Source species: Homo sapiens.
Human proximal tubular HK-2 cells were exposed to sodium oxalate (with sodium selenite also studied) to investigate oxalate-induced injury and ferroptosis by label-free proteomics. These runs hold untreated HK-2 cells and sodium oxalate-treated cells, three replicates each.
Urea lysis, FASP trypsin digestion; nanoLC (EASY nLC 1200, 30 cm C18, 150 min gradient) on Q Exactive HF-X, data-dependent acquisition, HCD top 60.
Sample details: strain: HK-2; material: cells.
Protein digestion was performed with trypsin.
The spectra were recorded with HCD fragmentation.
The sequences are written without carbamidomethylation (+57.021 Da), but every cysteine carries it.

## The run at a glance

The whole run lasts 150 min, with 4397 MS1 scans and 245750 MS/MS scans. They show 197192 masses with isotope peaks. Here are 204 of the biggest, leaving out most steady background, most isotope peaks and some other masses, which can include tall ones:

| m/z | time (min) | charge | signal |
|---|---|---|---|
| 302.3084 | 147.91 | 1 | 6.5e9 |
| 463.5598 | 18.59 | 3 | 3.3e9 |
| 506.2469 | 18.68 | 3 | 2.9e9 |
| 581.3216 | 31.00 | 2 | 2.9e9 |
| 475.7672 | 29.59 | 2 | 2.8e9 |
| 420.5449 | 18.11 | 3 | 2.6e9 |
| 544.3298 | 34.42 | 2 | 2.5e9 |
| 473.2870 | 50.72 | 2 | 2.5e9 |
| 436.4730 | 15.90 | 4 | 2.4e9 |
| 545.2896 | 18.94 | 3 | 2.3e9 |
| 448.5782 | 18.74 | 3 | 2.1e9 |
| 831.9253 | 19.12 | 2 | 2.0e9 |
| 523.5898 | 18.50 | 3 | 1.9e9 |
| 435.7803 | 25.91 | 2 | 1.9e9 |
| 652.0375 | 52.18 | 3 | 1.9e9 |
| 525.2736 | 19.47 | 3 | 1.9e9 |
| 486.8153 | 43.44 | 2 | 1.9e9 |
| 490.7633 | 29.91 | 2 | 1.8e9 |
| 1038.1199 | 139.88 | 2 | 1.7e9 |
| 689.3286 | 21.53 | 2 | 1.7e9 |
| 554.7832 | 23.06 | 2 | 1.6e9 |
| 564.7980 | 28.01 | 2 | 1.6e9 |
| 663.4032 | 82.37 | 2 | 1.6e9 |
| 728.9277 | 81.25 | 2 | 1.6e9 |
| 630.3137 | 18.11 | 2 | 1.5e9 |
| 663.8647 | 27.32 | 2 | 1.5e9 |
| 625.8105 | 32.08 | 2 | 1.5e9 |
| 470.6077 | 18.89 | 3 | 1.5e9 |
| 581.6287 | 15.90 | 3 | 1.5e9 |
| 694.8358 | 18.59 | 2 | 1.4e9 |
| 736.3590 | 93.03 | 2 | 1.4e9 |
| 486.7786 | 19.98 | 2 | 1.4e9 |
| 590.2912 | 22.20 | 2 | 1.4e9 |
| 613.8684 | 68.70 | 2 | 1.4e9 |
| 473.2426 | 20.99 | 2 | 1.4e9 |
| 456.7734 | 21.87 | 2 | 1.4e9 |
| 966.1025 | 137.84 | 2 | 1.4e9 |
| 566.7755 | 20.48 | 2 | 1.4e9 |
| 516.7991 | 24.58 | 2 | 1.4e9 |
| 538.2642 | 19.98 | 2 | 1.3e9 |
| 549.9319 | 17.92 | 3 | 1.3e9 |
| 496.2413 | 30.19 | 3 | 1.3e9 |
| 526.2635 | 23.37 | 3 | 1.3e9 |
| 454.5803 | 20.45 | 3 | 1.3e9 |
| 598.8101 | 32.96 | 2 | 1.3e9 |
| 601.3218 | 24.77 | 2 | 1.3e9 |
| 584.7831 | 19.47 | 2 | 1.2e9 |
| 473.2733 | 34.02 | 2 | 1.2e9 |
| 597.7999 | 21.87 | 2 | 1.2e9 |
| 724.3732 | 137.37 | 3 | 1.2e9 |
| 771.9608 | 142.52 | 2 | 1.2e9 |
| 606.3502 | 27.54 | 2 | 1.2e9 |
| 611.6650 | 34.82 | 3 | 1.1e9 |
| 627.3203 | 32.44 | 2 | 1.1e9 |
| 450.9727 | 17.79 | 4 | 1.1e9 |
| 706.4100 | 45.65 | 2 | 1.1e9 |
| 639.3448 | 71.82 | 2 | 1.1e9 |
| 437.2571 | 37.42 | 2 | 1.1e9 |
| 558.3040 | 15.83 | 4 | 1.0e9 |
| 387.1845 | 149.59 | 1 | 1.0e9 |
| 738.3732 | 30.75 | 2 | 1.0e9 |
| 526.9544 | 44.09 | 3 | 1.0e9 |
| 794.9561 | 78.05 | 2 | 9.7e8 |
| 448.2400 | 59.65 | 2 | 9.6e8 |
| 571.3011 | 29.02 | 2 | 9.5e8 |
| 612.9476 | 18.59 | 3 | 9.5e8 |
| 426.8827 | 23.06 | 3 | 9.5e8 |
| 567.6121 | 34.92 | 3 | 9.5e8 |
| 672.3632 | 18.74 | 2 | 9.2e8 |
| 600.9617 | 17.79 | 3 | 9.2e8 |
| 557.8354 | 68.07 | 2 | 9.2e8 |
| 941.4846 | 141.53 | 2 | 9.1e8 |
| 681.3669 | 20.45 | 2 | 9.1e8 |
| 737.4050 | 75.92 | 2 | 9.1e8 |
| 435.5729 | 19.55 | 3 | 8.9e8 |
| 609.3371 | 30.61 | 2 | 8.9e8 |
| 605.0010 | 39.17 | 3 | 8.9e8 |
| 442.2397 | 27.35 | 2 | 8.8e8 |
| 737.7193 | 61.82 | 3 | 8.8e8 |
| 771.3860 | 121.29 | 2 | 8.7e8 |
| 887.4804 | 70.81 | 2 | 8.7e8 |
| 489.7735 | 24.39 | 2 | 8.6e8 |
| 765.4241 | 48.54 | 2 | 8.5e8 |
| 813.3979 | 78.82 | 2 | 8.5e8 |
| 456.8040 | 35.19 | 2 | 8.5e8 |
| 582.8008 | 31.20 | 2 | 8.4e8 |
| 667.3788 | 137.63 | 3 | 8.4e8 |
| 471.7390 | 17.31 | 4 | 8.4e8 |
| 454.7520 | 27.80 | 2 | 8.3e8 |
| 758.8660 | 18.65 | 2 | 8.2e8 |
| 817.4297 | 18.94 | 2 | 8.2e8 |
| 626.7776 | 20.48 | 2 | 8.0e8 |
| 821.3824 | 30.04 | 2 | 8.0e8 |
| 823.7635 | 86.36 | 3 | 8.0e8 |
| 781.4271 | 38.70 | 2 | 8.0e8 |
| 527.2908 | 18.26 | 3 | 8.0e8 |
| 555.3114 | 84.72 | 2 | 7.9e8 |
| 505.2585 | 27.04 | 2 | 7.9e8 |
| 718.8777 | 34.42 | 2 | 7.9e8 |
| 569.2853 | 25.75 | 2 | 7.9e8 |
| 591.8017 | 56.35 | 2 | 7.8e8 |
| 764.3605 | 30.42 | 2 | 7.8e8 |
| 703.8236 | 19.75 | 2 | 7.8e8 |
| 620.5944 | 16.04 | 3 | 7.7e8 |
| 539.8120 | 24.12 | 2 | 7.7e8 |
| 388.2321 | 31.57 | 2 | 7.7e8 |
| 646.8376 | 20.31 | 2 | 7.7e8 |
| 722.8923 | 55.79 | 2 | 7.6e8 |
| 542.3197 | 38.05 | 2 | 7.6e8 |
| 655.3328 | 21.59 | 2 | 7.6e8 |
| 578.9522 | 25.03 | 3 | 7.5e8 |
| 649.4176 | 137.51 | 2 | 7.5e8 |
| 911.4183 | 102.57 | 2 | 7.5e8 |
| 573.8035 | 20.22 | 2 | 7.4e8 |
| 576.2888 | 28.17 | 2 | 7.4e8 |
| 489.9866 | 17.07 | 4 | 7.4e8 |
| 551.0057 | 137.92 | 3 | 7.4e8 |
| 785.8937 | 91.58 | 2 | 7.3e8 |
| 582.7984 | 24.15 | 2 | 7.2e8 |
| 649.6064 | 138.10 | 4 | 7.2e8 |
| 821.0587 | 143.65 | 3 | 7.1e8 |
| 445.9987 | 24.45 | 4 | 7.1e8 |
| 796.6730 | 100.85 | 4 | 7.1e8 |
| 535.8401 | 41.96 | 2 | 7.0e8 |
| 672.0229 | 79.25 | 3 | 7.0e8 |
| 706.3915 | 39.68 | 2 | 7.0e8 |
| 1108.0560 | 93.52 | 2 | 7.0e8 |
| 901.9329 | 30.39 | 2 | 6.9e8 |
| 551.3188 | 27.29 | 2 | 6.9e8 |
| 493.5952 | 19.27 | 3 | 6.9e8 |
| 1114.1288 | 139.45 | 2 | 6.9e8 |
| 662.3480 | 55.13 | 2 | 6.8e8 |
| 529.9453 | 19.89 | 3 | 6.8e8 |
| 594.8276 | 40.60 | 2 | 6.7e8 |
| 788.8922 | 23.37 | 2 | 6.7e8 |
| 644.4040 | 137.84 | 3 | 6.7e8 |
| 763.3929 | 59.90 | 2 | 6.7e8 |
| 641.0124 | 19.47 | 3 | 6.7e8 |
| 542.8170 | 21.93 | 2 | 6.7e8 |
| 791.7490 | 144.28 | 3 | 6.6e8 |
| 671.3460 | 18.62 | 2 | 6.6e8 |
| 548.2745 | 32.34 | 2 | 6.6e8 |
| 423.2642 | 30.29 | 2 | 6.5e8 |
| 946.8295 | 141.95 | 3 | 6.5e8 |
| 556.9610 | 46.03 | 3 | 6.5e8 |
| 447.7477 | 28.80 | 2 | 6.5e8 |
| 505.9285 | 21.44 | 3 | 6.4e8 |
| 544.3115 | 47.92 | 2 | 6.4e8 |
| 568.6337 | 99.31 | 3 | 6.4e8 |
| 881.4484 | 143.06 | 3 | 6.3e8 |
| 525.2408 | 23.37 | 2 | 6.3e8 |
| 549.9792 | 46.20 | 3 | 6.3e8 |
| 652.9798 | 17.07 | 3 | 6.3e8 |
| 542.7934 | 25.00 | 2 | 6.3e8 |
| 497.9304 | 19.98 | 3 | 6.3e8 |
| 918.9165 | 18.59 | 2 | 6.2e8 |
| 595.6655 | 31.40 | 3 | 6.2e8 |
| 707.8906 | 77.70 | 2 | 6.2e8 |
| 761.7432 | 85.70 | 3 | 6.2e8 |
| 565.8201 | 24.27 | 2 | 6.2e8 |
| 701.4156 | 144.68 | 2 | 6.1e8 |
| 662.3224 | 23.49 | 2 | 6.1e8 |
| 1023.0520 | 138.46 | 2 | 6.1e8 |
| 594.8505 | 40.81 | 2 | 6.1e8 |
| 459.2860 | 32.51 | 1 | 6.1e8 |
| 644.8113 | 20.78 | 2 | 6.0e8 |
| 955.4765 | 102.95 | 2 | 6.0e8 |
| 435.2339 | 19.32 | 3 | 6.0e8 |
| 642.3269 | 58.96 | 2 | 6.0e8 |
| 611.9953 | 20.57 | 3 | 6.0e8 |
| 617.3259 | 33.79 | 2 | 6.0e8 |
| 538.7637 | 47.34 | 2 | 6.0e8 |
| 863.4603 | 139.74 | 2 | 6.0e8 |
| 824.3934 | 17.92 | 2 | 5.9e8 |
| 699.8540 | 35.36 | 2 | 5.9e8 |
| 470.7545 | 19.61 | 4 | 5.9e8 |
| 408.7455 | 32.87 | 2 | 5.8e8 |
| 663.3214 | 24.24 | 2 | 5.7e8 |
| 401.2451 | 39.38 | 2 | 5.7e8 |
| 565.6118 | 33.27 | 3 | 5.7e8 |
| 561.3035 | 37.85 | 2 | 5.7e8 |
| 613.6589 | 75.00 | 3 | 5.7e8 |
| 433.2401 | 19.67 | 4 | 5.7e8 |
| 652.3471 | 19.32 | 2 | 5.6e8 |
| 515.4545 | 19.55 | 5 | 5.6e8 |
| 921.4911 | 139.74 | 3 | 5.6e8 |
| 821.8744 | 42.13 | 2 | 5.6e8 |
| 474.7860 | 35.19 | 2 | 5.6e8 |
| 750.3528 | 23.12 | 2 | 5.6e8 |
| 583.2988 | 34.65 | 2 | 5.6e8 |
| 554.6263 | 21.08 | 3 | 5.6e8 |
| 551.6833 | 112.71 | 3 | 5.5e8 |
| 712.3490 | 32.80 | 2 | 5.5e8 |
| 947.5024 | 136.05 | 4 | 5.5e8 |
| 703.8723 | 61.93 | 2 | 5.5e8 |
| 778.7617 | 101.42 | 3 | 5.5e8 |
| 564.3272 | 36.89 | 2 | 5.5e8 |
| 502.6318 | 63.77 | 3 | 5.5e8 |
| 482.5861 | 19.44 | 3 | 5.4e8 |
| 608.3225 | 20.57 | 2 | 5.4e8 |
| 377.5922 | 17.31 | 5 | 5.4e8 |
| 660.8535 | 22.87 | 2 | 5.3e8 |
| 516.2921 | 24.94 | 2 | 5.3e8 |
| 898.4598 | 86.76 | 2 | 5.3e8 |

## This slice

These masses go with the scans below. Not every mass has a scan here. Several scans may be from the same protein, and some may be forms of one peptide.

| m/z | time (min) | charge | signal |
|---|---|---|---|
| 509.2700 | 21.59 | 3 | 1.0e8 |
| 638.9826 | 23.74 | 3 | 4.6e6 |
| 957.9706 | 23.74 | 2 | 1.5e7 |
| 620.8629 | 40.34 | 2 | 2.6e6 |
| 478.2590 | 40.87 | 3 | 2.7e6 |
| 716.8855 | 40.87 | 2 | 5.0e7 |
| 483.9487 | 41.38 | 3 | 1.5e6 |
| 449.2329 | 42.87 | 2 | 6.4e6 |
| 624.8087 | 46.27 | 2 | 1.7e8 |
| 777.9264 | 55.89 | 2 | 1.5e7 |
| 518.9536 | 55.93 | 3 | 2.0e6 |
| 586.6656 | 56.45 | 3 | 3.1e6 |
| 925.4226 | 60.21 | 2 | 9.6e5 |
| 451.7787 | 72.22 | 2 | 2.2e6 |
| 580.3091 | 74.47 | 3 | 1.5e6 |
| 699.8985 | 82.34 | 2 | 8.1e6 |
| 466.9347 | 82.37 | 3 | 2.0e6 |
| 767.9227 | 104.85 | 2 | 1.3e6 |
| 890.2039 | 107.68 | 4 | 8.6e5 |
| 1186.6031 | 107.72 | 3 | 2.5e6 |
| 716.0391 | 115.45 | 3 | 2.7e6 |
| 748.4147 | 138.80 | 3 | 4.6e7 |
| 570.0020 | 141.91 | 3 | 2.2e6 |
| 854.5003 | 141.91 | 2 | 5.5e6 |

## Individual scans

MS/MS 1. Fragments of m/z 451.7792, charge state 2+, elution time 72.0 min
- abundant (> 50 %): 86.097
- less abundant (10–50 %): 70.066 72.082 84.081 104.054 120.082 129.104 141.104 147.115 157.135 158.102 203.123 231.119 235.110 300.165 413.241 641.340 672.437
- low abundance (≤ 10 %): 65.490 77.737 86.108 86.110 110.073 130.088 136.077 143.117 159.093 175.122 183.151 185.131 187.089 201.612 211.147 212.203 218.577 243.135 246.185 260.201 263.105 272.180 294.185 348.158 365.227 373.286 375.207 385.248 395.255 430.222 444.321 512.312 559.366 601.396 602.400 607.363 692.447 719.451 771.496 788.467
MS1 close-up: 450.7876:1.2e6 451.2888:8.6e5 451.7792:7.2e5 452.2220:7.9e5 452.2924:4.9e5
Peptide: MVLDALIK 0.99
Explained peaks: 147.115 is y1, 260.201 is y2, 373.286 is y3, 444.321 is y4, 672.437 is y6, 771.496 is y7, 231.119 is b2, 129.104 is y1-H2O, 130.088 is y1-NH3, 203.123 is a2, 157.135 is int AL-CO, 185.131 is int AL, 413.241 is int LDAL, 72.082 is imm. V, 84.081 is imm. K-NH3, 86.097 is imm. L/I, 104.054 is imm. M

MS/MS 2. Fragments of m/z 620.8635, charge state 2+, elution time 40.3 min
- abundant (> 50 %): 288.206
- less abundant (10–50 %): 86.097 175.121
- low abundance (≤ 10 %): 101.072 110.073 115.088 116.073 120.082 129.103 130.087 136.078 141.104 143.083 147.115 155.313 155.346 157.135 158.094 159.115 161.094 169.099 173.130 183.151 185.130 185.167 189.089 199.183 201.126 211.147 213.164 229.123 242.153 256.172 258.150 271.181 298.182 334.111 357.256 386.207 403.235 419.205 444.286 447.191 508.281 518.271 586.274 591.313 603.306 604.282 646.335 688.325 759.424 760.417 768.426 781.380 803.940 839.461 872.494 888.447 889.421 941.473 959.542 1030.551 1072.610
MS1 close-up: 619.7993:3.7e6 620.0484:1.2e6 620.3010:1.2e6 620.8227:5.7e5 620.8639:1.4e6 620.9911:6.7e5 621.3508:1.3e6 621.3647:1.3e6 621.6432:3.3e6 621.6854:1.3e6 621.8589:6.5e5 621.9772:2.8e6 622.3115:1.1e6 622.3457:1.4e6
Peptide: APLSLLQTQGGR 0.99
Explained peaks: 175.121 is y1, 518.271 is y5, 646.335 is y6, 759.424 is y7, 872.494 is y8, 959.542 is y9, 1072.610 is y10, 169.099 is b2, 158.094 is y1-NH3, 141.104 is a2, 298.182 is int PLS, 86.097 is imm. L/I, 101.072 is imm. Q

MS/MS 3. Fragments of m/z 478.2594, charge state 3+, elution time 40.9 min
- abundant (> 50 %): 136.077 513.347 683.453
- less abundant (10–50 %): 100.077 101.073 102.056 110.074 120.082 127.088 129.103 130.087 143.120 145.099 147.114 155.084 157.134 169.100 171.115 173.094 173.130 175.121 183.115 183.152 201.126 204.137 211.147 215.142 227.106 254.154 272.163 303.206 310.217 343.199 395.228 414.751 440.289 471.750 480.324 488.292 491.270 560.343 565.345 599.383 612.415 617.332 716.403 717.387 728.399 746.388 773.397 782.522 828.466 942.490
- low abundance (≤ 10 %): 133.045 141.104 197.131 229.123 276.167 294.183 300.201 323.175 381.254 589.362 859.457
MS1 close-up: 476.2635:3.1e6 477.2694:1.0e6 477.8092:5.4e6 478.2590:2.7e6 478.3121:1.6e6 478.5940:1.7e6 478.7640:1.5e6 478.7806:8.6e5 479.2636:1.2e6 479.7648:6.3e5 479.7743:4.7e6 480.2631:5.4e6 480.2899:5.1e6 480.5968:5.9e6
Peptide: GPPAPAPEVEELAR 0.90
Explained peaks: 175.121 is y1, 488.292 is y4, 617.332 is y5, 716.403 is y6, 942.490 is y8, 471.750 is y8 2+, 155.084 is b2, 323.175 is b4, 491.270 is b6, 127.088 is a2, 102.056 is imm. E

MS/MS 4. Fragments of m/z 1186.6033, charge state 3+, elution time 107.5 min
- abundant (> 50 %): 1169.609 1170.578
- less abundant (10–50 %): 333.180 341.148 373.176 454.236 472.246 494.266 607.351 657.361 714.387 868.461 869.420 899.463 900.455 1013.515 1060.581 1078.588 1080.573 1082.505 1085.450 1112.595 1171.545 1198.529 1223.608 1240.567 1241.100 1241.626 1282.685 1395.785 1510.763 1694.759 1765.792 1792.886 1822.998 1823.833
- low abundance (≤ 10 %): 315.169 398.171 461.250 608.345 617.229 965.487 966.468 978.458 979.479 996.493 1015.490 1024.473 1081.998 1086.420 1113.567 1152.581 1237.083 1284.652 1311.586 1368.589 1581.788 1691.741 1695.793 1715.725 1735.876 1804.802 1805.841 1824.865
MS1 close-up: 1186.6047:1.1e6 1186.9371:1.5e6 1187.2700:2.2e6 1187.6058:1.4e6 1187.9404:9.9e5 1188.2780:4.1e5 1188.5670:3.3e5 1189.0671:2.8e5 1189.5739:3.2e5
Peptide: EDKVPGPLEIPSGMEDAGPGADIIGVNGQGPNLEGK 0.90
Explained peaks: 333.180 is y3, 657.361 is y6, 714.387 is y7, 899.463 is y9, 1013.515 is y10, 1112.595 is y11, 1169.609 is y12, 1282.685 is y13, 1395.785 is y14, 1510.763 is y15, 1735.876 is y18, 868.461 is y18 2+, 1792.886 is y19, 1240.567 is y26 2+, 373.176 is b3, 472.246 is b4, 965.487 is b9, 1078.588 is b10, 1024.473 is b21 2+, 1081.998 is b22 2+, 1223.608 is b25 2+, 315.169 is y3-H2O, 996.493 is y10-NH3, 1152.581 is y12-NH3, 454.236 is b4-H2O, 1060.581 is b10-H2O, 1805.841 is b18-NH3, 1015.490 is b21-H2O 2+, 341.148 is int DAGP, 494.266 is int PGPLE, 607.351 is int PGPLEI, 617.229 is int PSGMED, 1082.505 is b22 2+ 13C

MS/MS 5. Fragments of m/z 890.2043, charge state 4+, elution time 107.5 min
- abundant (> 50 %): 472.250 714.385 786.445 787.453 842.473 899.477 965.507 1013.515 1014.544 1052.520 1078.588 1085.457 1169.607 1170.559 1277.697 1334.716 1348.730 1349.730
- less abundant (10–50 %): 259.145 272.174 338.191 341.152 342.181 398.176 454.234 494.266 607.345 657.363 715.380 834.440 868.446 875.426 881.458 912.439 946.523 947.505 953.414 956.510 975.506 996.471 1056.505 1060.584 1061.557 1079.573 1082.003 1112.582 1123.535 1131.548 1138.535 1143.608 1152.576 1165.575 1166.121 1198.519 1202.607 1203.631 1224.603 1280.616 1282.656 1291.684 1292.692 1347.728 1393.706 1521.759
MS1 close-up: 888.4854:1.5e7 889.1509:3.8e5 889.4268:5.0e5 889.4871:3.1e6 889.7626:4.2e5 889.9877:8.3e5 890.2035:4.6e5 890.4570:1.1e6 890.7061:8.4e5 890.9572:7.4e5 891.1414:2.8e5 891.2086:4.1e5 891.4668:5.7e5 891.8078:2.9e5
Same neutral mass as scan 4, at another charge and at about the same time. Recurring here: scan 4's b22 2+, y6, y7, y9, y10, y11, y12 and y18 2+.
Peptide: EDKVPGPLEIPSGMEDAGPGADIIGVNGQGPNLEGK 0.90
Explained peaks: 657.363 is y6, 714.385 is y7, 899.477 is y9, 1013.515 is y10, 1112.582 is y11, 1169.607 is y12, 868.446 is y18 2+, 472.250 is b4, 965.507 is b9, 1078.588 is b10, 1082.003 is b22 2+, 1138.535 is b23 2+, 881.458 is y9-H2O, 996.471 is y10-NH3, 1152.576 is y12-NH3, 454.234 is b4-H2O, 947.505 is b9-H2O, 1060.584 is b10-H2O, 1061.557 is b10-NH3, 494.266 is int PGPLE

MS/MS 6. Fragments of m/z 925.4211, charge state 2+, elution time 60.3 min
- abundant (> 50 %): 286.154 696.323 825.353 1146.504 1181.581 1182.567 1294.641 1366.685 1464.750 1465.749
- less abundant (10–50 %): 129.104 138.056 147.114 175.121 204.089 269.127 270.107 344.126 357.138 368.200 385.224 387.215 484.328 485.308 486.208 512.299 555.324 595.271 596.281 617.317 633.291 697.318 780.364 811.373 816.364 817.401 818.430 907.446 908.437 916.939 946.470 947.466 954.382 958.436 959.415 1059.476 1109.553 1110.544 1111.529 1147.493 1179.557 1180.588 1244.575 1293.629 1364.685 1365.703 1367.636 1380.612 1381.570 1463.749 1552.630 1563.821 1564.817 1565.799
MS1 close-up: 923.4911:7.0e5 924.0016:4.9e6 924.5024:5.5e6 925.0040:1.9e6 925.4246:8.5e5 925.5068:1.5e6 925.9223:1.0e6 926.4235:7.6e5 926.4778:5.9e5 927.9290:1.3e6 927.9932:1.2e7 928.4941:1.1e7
Peptide: LSPGDSFSTFDTPYCR 0.99
Explained peaks: 175.121 is y1, 595.271 is y4, 696.323 is y5, 958.436 is y7, 1059.476 is y8, 1146.504 is y9, 1380.612 is y11, 1552.630 is y13, 825.353 is y14 2+, 816.364 is y14-H2O 2+

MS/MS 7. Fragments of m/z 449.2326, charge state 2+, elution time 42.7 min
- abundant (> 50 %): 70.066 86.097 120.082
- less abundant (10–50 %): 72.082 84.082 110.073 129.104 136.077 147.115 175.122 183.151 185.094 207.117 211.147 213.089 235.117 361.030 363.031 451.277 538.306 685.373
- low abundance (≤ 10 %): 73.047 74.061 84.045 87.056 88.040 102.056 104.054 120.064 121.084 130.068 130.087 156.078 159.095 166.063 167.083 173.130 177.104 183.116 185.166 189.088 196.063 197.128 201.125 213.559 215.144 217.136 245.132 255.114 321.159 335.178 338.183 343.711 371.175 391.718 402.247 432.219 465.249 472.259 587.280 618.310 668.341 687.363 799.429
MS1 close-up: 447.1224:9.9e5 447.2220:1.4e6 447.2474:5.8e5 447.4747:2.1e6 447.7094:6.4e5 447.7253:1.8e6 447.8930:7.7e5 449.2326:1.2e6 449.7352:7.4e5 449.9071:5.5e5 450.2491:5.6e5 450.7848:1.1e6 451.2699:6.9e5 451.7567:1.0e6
Peptide: DPFSLYR 0.98
Explained peaks: 175.122 is y1, 338.183 is y2, 451.277 is y3, 538.306 is y4, 685.373 is y5, 391.718 is y6 2+, 213.089 is b2, 321.159 is y2-NH3, 668.341 is y5-NH3, 88.040 is a1, 185.094 is a2, 173.130 is int SL-CO, 183.116 is int SL-H2O, 201.125 is int SL, 217.136 is int PF-CO, 245.132 is int PF, 70.066 is imm. P, 86.097 is imm. L/I, 120.082 is imm. F, 136.077 is imm. Y, 121.084 is imm. F 13C

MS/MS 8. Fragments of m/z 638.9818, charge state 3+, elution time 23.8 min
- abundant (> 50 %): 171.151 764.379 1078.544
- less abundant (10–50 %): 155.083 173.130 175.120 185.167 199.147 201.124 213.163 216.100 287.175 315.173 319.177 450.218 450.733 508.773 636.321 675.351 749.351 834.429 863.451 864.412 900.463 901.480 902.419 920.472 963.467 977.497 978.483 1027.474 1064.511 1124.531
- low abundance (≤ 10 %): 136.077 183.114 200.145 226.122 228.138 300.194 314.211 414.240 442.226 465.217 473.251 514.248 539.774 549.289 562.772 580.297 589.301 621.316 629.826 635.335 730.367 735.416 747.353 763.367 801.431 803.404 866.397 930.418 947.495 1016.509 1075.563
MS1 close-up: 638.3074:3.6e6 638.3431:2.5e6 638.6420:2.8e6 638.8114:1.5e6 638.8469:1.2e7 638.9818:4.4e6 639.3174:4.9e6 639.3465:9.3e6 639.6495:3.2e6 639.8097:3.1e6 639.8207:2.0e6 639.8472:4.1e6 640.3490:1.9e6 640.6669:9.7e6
Peptide: SLEEEGQELPQSADVQR 0.90
Explained peaks: 175.120 is y1, 675.351 is y6, 803.404 is y7, 900.463 is y8, 450.733 is y8 2+, 201.124 is b2, 183.114 is b2-H2O, 173.130 is a2

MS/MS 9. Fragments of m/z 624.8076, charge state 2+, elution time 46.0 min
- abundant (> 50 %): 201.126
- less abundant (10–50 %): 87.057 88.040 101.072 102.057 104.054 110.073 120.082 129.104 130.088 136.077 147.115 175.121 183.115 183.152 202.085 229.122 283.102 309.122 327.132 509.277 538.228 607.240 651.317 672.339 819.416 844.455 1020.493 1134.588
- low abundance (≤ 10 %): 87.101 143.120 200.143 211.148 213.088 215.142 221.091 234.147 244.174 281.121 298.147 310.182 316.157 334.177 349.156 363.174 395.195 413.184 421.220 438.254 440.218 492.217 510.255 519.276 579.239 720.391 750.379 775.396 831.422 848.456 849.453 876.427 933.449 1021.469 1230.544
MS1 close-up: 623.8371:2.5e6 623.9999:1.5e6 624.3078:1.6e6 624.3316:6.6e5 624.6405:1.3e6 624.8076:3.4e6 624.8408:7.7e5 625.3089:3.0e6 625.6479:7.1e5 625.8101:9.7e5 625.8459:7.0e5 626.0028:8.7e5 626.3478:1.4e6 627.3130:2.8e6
Peptide: DLSNFYAQYK 0.99
Explained peaks: 147.115 is y1, 310.182 is y2, 509.277 is y4, 672.339 is y5, 819.416 is y6, 933.449 is y7, 1020.493 is y8, 229.122 is b2, 316.157 is b3, 129.104 is y1-H2O, 130.088 is y1-NH3, 421.220 is y3-NH3, 298.147 is b3-H2O, 88.040 is a1, 201.126 is a2, 349.156 is int SNF, 363.174 is int YAQ, 87.057 is imm. N, 101.072 is imm. Q, 120.082 is imm. F, 136.077 is imm. Y

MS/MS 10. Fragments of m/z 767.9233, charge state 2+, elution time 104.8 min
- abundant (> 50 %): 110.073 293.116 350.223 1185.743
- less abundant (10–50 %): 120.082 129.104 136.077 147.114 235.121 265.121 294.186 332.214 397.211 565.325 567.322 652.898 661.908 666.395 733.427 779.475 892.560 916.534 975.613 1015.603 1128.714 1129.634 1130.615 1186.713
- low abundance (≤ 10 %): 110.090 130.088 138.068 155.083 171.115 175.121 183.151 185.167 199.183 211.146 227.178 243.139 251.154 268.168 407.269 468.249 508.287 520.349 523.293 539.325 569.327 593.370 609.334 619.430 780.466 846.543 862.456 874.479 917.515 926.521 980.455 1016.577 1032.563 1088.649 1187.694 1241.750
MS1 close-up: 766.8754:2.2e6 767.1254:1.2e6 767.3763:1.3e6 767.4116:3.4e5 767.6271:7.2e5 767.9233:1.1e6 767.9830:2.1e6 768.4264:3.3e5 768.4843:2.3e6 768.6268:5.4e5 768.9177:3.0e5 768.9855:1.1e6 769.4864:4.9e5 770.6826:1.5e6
Peptide: YEIPGLEPITFAGK 0.99
Explained peaks: 147.114 is y1, 523.293 is y5, 733.427 is y7, 862.456 is y8, 1032.563 is y10, 1129.634 is y11, 565.325 is y11 2+, 293.116 is b2, 129.104 is y1-H2O, 130.088 is y1-NH3, 508.287 is y10-NH3 2+, 265.121 is a2, 268.168 is int IPG, 397.211 is int EIPG, 120.082 is imm. F, 136.077 is imm. Y

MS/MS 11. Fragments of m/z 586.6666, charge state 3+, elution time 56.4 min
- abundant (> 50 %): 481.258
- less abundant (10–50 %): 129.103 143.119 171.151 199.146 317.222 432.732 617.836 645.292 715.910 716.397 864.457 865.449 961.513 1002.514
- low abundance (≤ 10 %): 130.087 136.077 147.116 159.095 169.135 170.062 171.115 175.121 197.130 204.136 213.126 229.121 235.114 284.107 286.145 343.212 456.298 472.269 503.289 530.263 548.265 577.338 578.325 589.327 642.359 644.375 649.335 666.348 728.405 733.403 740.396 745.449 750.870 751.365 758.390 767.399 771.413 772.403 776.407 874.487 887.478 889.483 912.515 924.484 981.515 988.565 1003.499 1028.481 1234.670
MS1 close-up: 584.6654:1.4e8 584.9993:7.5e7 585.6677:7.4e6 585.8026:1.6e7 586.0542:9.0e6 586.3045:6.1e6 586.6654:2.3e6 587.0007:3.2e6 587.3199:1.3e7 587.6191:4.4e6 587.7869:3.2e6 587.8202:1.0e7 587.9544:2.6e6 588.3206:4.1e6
Peptide: VVEPVGPVGFKPETFR 0.90
Explained peaks: 175.121 is y1, 649.335 is y5, 981.515 is y8, 589.327 is y10 2+, 1234.670 is y11, 617.836 is y11 2+, 199.146 is b2, 771.413 is y14-H2O 2+, 171.151 is a2

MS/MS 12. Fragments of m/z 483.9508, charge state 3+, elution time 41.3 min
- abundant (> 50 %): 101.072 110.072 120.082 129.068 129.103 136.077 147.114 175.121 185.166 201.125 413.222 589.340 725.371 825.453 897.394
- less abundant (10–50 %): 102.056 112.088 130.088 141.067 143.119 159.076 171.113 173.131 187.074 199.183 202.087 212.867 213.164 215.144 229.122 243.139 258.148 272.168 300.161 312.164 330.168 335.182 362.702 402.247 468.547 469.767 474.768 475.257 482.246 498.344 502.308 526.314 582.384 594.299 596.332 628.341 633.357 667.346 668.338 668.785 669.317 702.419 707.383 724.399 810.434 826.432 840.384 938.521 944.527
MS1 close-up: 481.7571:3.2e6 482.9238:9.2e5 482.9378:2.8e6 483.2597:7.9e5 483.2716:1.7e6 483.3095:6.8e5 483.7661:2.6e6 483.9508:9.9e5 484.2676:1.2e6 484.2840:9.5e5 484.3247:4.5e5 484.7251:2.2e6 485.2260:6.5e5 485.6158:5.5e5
Peptide: GEIVLITGAGHGIGR 0.99
Explained peaks: 175.121 is y1, 402.247 is y4, 596.332 is y6, 724.399 is y8, 362.702 is y8 2+, 825.453 is y9, 413.222 is y9 2+, 938.521 is y10, 469.767 is y10 2+, 526.314 is y11 2+, 187.074 is b2, 300.161 is b3, 159.076 is a2, 272.168 is a3, 102.056 is imm. E, 110.072 is imm. H, 112.088 is imm. R-NH3

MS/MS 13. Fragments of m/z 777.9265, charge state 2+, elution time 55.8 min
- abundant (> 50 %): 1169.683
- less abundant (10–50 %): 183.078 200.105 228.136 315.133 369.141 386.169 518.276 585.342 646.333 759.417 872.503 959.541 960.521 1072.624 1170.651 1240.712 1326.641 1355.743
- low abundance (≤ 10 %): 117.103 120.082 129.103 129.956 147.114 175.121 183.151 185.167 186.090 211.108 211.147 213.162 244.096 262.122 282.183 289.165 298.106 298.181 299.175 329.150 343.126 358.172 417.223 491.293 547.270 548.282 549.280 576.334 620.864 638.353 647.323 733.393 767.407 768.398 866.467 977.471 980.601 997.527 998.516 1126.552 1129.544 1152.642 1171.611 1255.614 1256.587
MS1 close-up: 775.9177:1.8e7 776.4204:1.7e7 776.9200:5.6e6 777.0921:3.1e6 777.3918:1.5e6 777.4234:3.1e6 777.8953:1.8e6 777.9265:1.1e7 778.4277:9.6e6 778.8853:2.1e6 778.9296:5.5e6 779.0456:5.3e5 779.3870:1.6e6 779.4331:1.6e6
Compared with scan 2, the neutral mass is about 314.13 Da heavier. The peaks in common include scan 2's y1, y5, y6, y7, y8, y9 and y10.
Peptide: AQDAPLSLLQTQGGR 0.99
Explained peaks: 175.121 is y1, 289.165 is y3, 417.223 is y4, 518.276 is y5, 646.333 is y6, 759.417 is y7, 872.503 is y8, 959.541 is y9, 1072.624 is y10, 1169.683 is y11, 585.342 is y11 2+, 1240.712 is y12, 620.864 is y12 2+, 1355.743 is y13, 200.105 is b2, 315.133 is b3, 386.169 is b4, 1152.642 is y11-NH3, 576.334 is y11-H2O 2+, 733.393 is y14-H2O 2+, 183.078 is b2-NH3, 298.106 is b3-NH3, 369.141 is b4-NH3, 183.151 is int PL-CO, 186.090 is int QG, 211.147 is int PL, 244.096 is int QD, 282.183 is int APL, 298.181 is int PLS

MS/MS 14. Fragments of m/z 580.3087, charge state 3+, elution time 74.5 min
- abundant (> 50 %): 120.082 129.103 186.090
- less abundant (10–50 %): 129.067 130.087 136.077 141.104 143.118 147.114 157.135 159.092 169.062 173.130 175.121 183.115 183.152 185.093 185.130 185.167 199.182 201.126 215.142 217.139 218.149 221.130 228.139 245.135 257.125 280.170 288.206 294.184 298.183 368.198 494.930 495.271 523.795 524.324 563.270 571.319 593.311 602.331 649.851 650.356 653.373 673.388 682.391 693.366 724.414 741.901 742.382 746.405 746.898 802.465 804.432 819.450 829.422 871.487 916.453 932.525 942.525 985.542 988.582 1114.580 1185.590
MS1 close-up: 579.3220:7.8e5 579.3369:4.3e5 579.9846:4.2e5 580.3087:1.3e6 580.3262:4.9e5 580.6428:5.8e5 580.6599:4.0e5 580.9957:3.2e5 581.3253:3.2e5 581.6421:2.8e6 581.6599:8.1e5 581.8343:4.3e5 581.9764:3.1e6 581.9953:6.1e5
Peptide: GQAPSLAENFAEHVLR 0.99
Explained peaks: 175.121 is y1, 288.206 is y2, 524.324 is y4, 653.373 is y5, 724.414 is y6, 871.487 is y7, 985.542 is y8, 1114.580 is y9, 1185.590 is y10, 593.311 is y10 2+, 649.851 is y11 2+, 693.366 is y12 2+, 741.901 is y13 2+, 494.930 is y13 3+, 186.090 is b2, 257.125 is b3, 169.062 is b2-NH3, 120.082 is imm. F, 650.356 is y11 2+ 13C

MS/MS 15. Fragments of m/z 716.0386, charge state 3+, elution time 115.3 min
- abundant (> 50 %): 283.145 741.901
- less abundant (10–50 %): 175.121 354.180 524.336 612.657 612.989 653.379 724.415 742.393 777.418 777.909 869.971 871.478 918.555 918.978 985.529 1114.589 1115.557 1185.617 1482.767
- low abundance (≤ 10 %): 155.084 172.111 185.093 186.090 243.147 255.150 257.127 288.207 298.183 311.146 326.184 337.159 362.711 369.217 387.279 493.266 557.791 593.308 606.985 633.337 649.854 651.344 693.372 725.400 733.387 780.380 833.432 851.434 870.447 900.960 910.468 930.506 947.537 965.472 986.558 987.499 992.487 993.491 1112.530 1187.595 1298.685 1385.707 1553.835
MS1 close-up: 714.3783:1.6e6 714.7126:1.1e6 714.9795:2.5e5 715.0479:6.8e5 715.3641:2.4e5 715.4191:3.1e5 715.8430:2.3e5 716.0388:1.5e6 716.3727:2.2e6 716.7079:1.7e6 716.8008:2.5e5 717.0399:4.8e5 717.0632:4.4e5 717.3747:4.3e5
Relative to scan 14, the neutral mass is about 407.19 Da heavier. Shared peaks include that scan's y7, y8, y9, y10, y10 2+, y11 2+, y12 2+ and y13 2+.
Peptide: FYPGQAPSLAENFAEHVLR 0.99
Explained peaks: 175.121 is y1, 288.207 is y2, 387.279 is y3, 524.336 is y4, 653.379 is y5, 724.415 is y6, 362.711 is y6 2+, 871.478 is y7, 985.529 is y8, 493.266 is y8 2+, 1114.589 is y9, 557.791 is y9 2+, 1185.617 is y10, 593.308 is y10 2+, 1298.685 is y11, 649.854 is y11 2+, 1385.707 is y12, 693.372 is y12 2+, 1482.767 is y13, 741.901 is y13 2+, 1553.835 is y14, 777.418 is y14 2+, 869.971 is y16 2+, 612.657 is y17 3+, 311.146 is b2, 733.387 is y13-NH3 2+, 283.145 is a2, 155.084 is int PG, 185.093 is int PS, 186.090 is int GQ, 257.127 is int GQA, 354.180 is int PGQA, 369.217 is int APSL, 612.989 is y17 3+ 13C

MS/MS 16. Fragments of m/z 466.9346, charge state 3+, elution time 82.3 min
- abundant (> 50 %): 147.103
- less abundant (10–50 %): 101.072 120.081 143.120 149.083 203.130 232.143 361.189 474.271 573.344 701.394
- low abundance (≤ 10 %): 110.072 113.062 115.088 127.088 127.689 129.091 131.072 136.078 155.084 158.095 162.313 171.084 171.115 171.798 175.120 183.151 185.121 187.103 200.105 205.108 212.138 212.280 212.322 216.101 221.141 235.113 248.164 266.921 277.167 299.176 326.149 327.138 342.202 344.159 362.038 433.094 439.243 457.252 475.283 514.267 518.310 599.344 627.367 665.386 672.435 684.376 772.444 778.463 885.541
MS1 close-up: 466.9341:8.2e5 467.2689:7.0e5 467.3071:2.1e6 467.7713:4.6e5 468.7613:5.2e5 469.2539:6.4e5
Peptide: GLQSQIAQVLEGR 0.99
Explained peaks: 175.120 is y1, 232.143 is y2, 361.189 is y3, 474.271 is y4, 573.344 is y5, 701.394 is y6, 772.444 is y7, 885.541 is y8, 171.115 is b2, 299.176 is b3, 514.267 is b5, 158.095 is y1-NH3, 344.159 is y3-NH3, 457.252 is y4-NH3, 684.376 is y6-NH3, 342.202 is y6-H2O 2+, 143.120 is a2, 101.072 is imm. Q

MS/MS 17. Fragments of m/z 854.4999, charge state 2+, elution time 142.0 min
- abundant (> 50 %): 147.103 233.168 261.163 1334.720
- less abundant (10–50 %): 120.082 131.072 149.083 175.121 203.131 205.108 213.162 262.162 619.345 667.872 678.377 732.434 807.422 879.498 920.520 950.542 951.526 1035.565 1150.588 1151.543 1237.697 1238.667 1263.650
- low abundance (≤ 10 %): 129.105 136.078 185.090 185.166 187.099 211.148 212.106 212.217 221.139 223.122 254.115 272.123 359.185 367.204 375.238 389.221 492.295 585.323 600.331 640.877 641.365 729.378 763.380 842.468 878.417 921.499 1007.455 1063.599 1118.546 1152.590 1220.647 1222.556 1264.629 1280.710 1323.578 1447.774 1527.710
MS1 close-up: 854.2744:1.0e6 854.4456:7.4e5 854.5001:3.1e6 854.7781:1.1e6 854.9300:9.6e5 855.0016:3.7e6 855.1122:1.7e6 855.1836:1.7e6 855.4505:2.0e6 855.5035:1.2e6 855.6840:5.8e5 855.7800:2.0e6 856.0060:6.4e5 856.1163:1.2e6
Peptide: IFIPSSIAFLTTLER 0.99
Explained peaks: 175.121 is y1, 619.345 is y5, 732.434 is y6, 879.498 is y7, 950.542 is y8, 1237.697 is y11, 1334.720 is y12, 667.872 is y12 2+, 261.163 is b2, 1220.647 is y11-NH3, 233.168 is a2, 211.148 is int IP, 120.082 is imm. F

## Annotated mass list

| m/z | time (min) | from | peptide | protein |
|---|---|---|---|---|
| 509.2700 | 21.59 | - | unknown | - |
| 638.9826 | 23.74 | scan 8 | SLEEEGQELPQSADVQR | NES |
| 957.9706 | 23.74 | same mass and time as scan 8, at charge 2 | SLEEEGQELPQSADVQR | NES |
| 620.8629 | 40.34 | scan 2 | APLSLLQTQGGR | NES |
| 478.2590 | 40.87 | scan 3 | GPPAPAPEVEELAR | NES |
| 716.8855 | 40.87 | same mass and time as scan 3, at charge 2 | GPPAPAPEVEELAR | NES |
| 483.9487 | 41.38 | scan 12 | GEIVLITGAGHGIGR | HSD17B11 (or a close relative) |
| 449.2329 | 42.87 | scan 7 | DPFSLYR | SDHB |
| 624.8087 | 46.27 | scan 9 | DLSNFYAQYK | SDHB |
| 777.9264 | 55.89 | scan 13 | AQDAPLSLLQTQGGR | NES |
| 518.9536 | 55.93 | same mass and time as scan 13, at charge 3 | AQDAPLSLLQTQGGR | NES |
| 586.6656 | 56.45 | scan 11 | VVEPVGPVGFKPETFR | MRPL37 |
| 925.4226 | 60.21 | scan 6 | LSPGDSFSTFDTPYCR | NIT2 |
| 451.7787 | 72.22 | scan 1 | MVLDALIK | SDHB |
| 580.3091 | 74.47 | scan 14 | GQAPSLAENFAEHVLR | BCS1L |
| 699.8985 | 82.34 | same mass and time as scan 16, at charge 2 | GLQSQIAQVLEGR | NES |
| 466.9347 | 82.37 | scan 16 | GLQSQIAQVLEGR | NES |
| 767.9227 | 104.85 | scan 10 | YEIPGLEPITFAGK | MRPL37 |
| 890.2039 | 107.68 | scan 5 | EDKVPGPLEIPSGMEDAGPGADIIGVNGQGPNLEGK | NES |
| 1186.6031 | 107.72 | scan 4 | EDKVPGPLEIPSGMEDAGPGADIIGVNGQGPNLEGK | NES |
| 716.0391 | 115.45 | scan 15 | FYPGQAPSLAENFAEHVLR | BCS1L |
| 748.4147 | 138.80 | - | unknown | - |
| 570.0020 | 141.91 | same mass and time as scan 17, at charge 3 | IFIPSSIAFLTTLER | HSD17B11 |
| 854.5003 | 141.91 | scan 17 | IFIPSSIAFLTTLER | HSD17B11 |

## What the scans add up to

- Scans 1, 7 and 9: 3 peptides of Succinate dehydrogenase [ubiquinone] iron-sulfur subunit, mitochondrial (SDHB, P21912). These scans cover residues 71-78, 142-151 and 236-242 of its 280 residues.
- Scans 2, 3, 4, 5, 8, 13 and 16: 6 peptides of Nestin (NES, P48681). These scans cover residues 167-180, 273-285, 407-421, 934-950 and 1510-1545 of its 1621 residues.
- Scans 10 and 11: 2 peptides of Large ribosomal subunit protein mL37 (MRPL37, Q9BZE1). These scans cover residues 50-63 and 397-412 of its 423 residues.
- Scans 12 and 17: 2 peptides of Estradiol 17-beta-dehydrogenase 11 (HSD17B11, Q8NBQ5). These scans cover residues 36-50 and 257-271 of its 300 residues. 1 of the peptides could also come from a close relative.
- Scans 14 and 15: 2 peptides of Mitochondrial chaperone BCS1 (BCS1L, Q9Y276). These scans cover residues 368-386 of its 419 residues.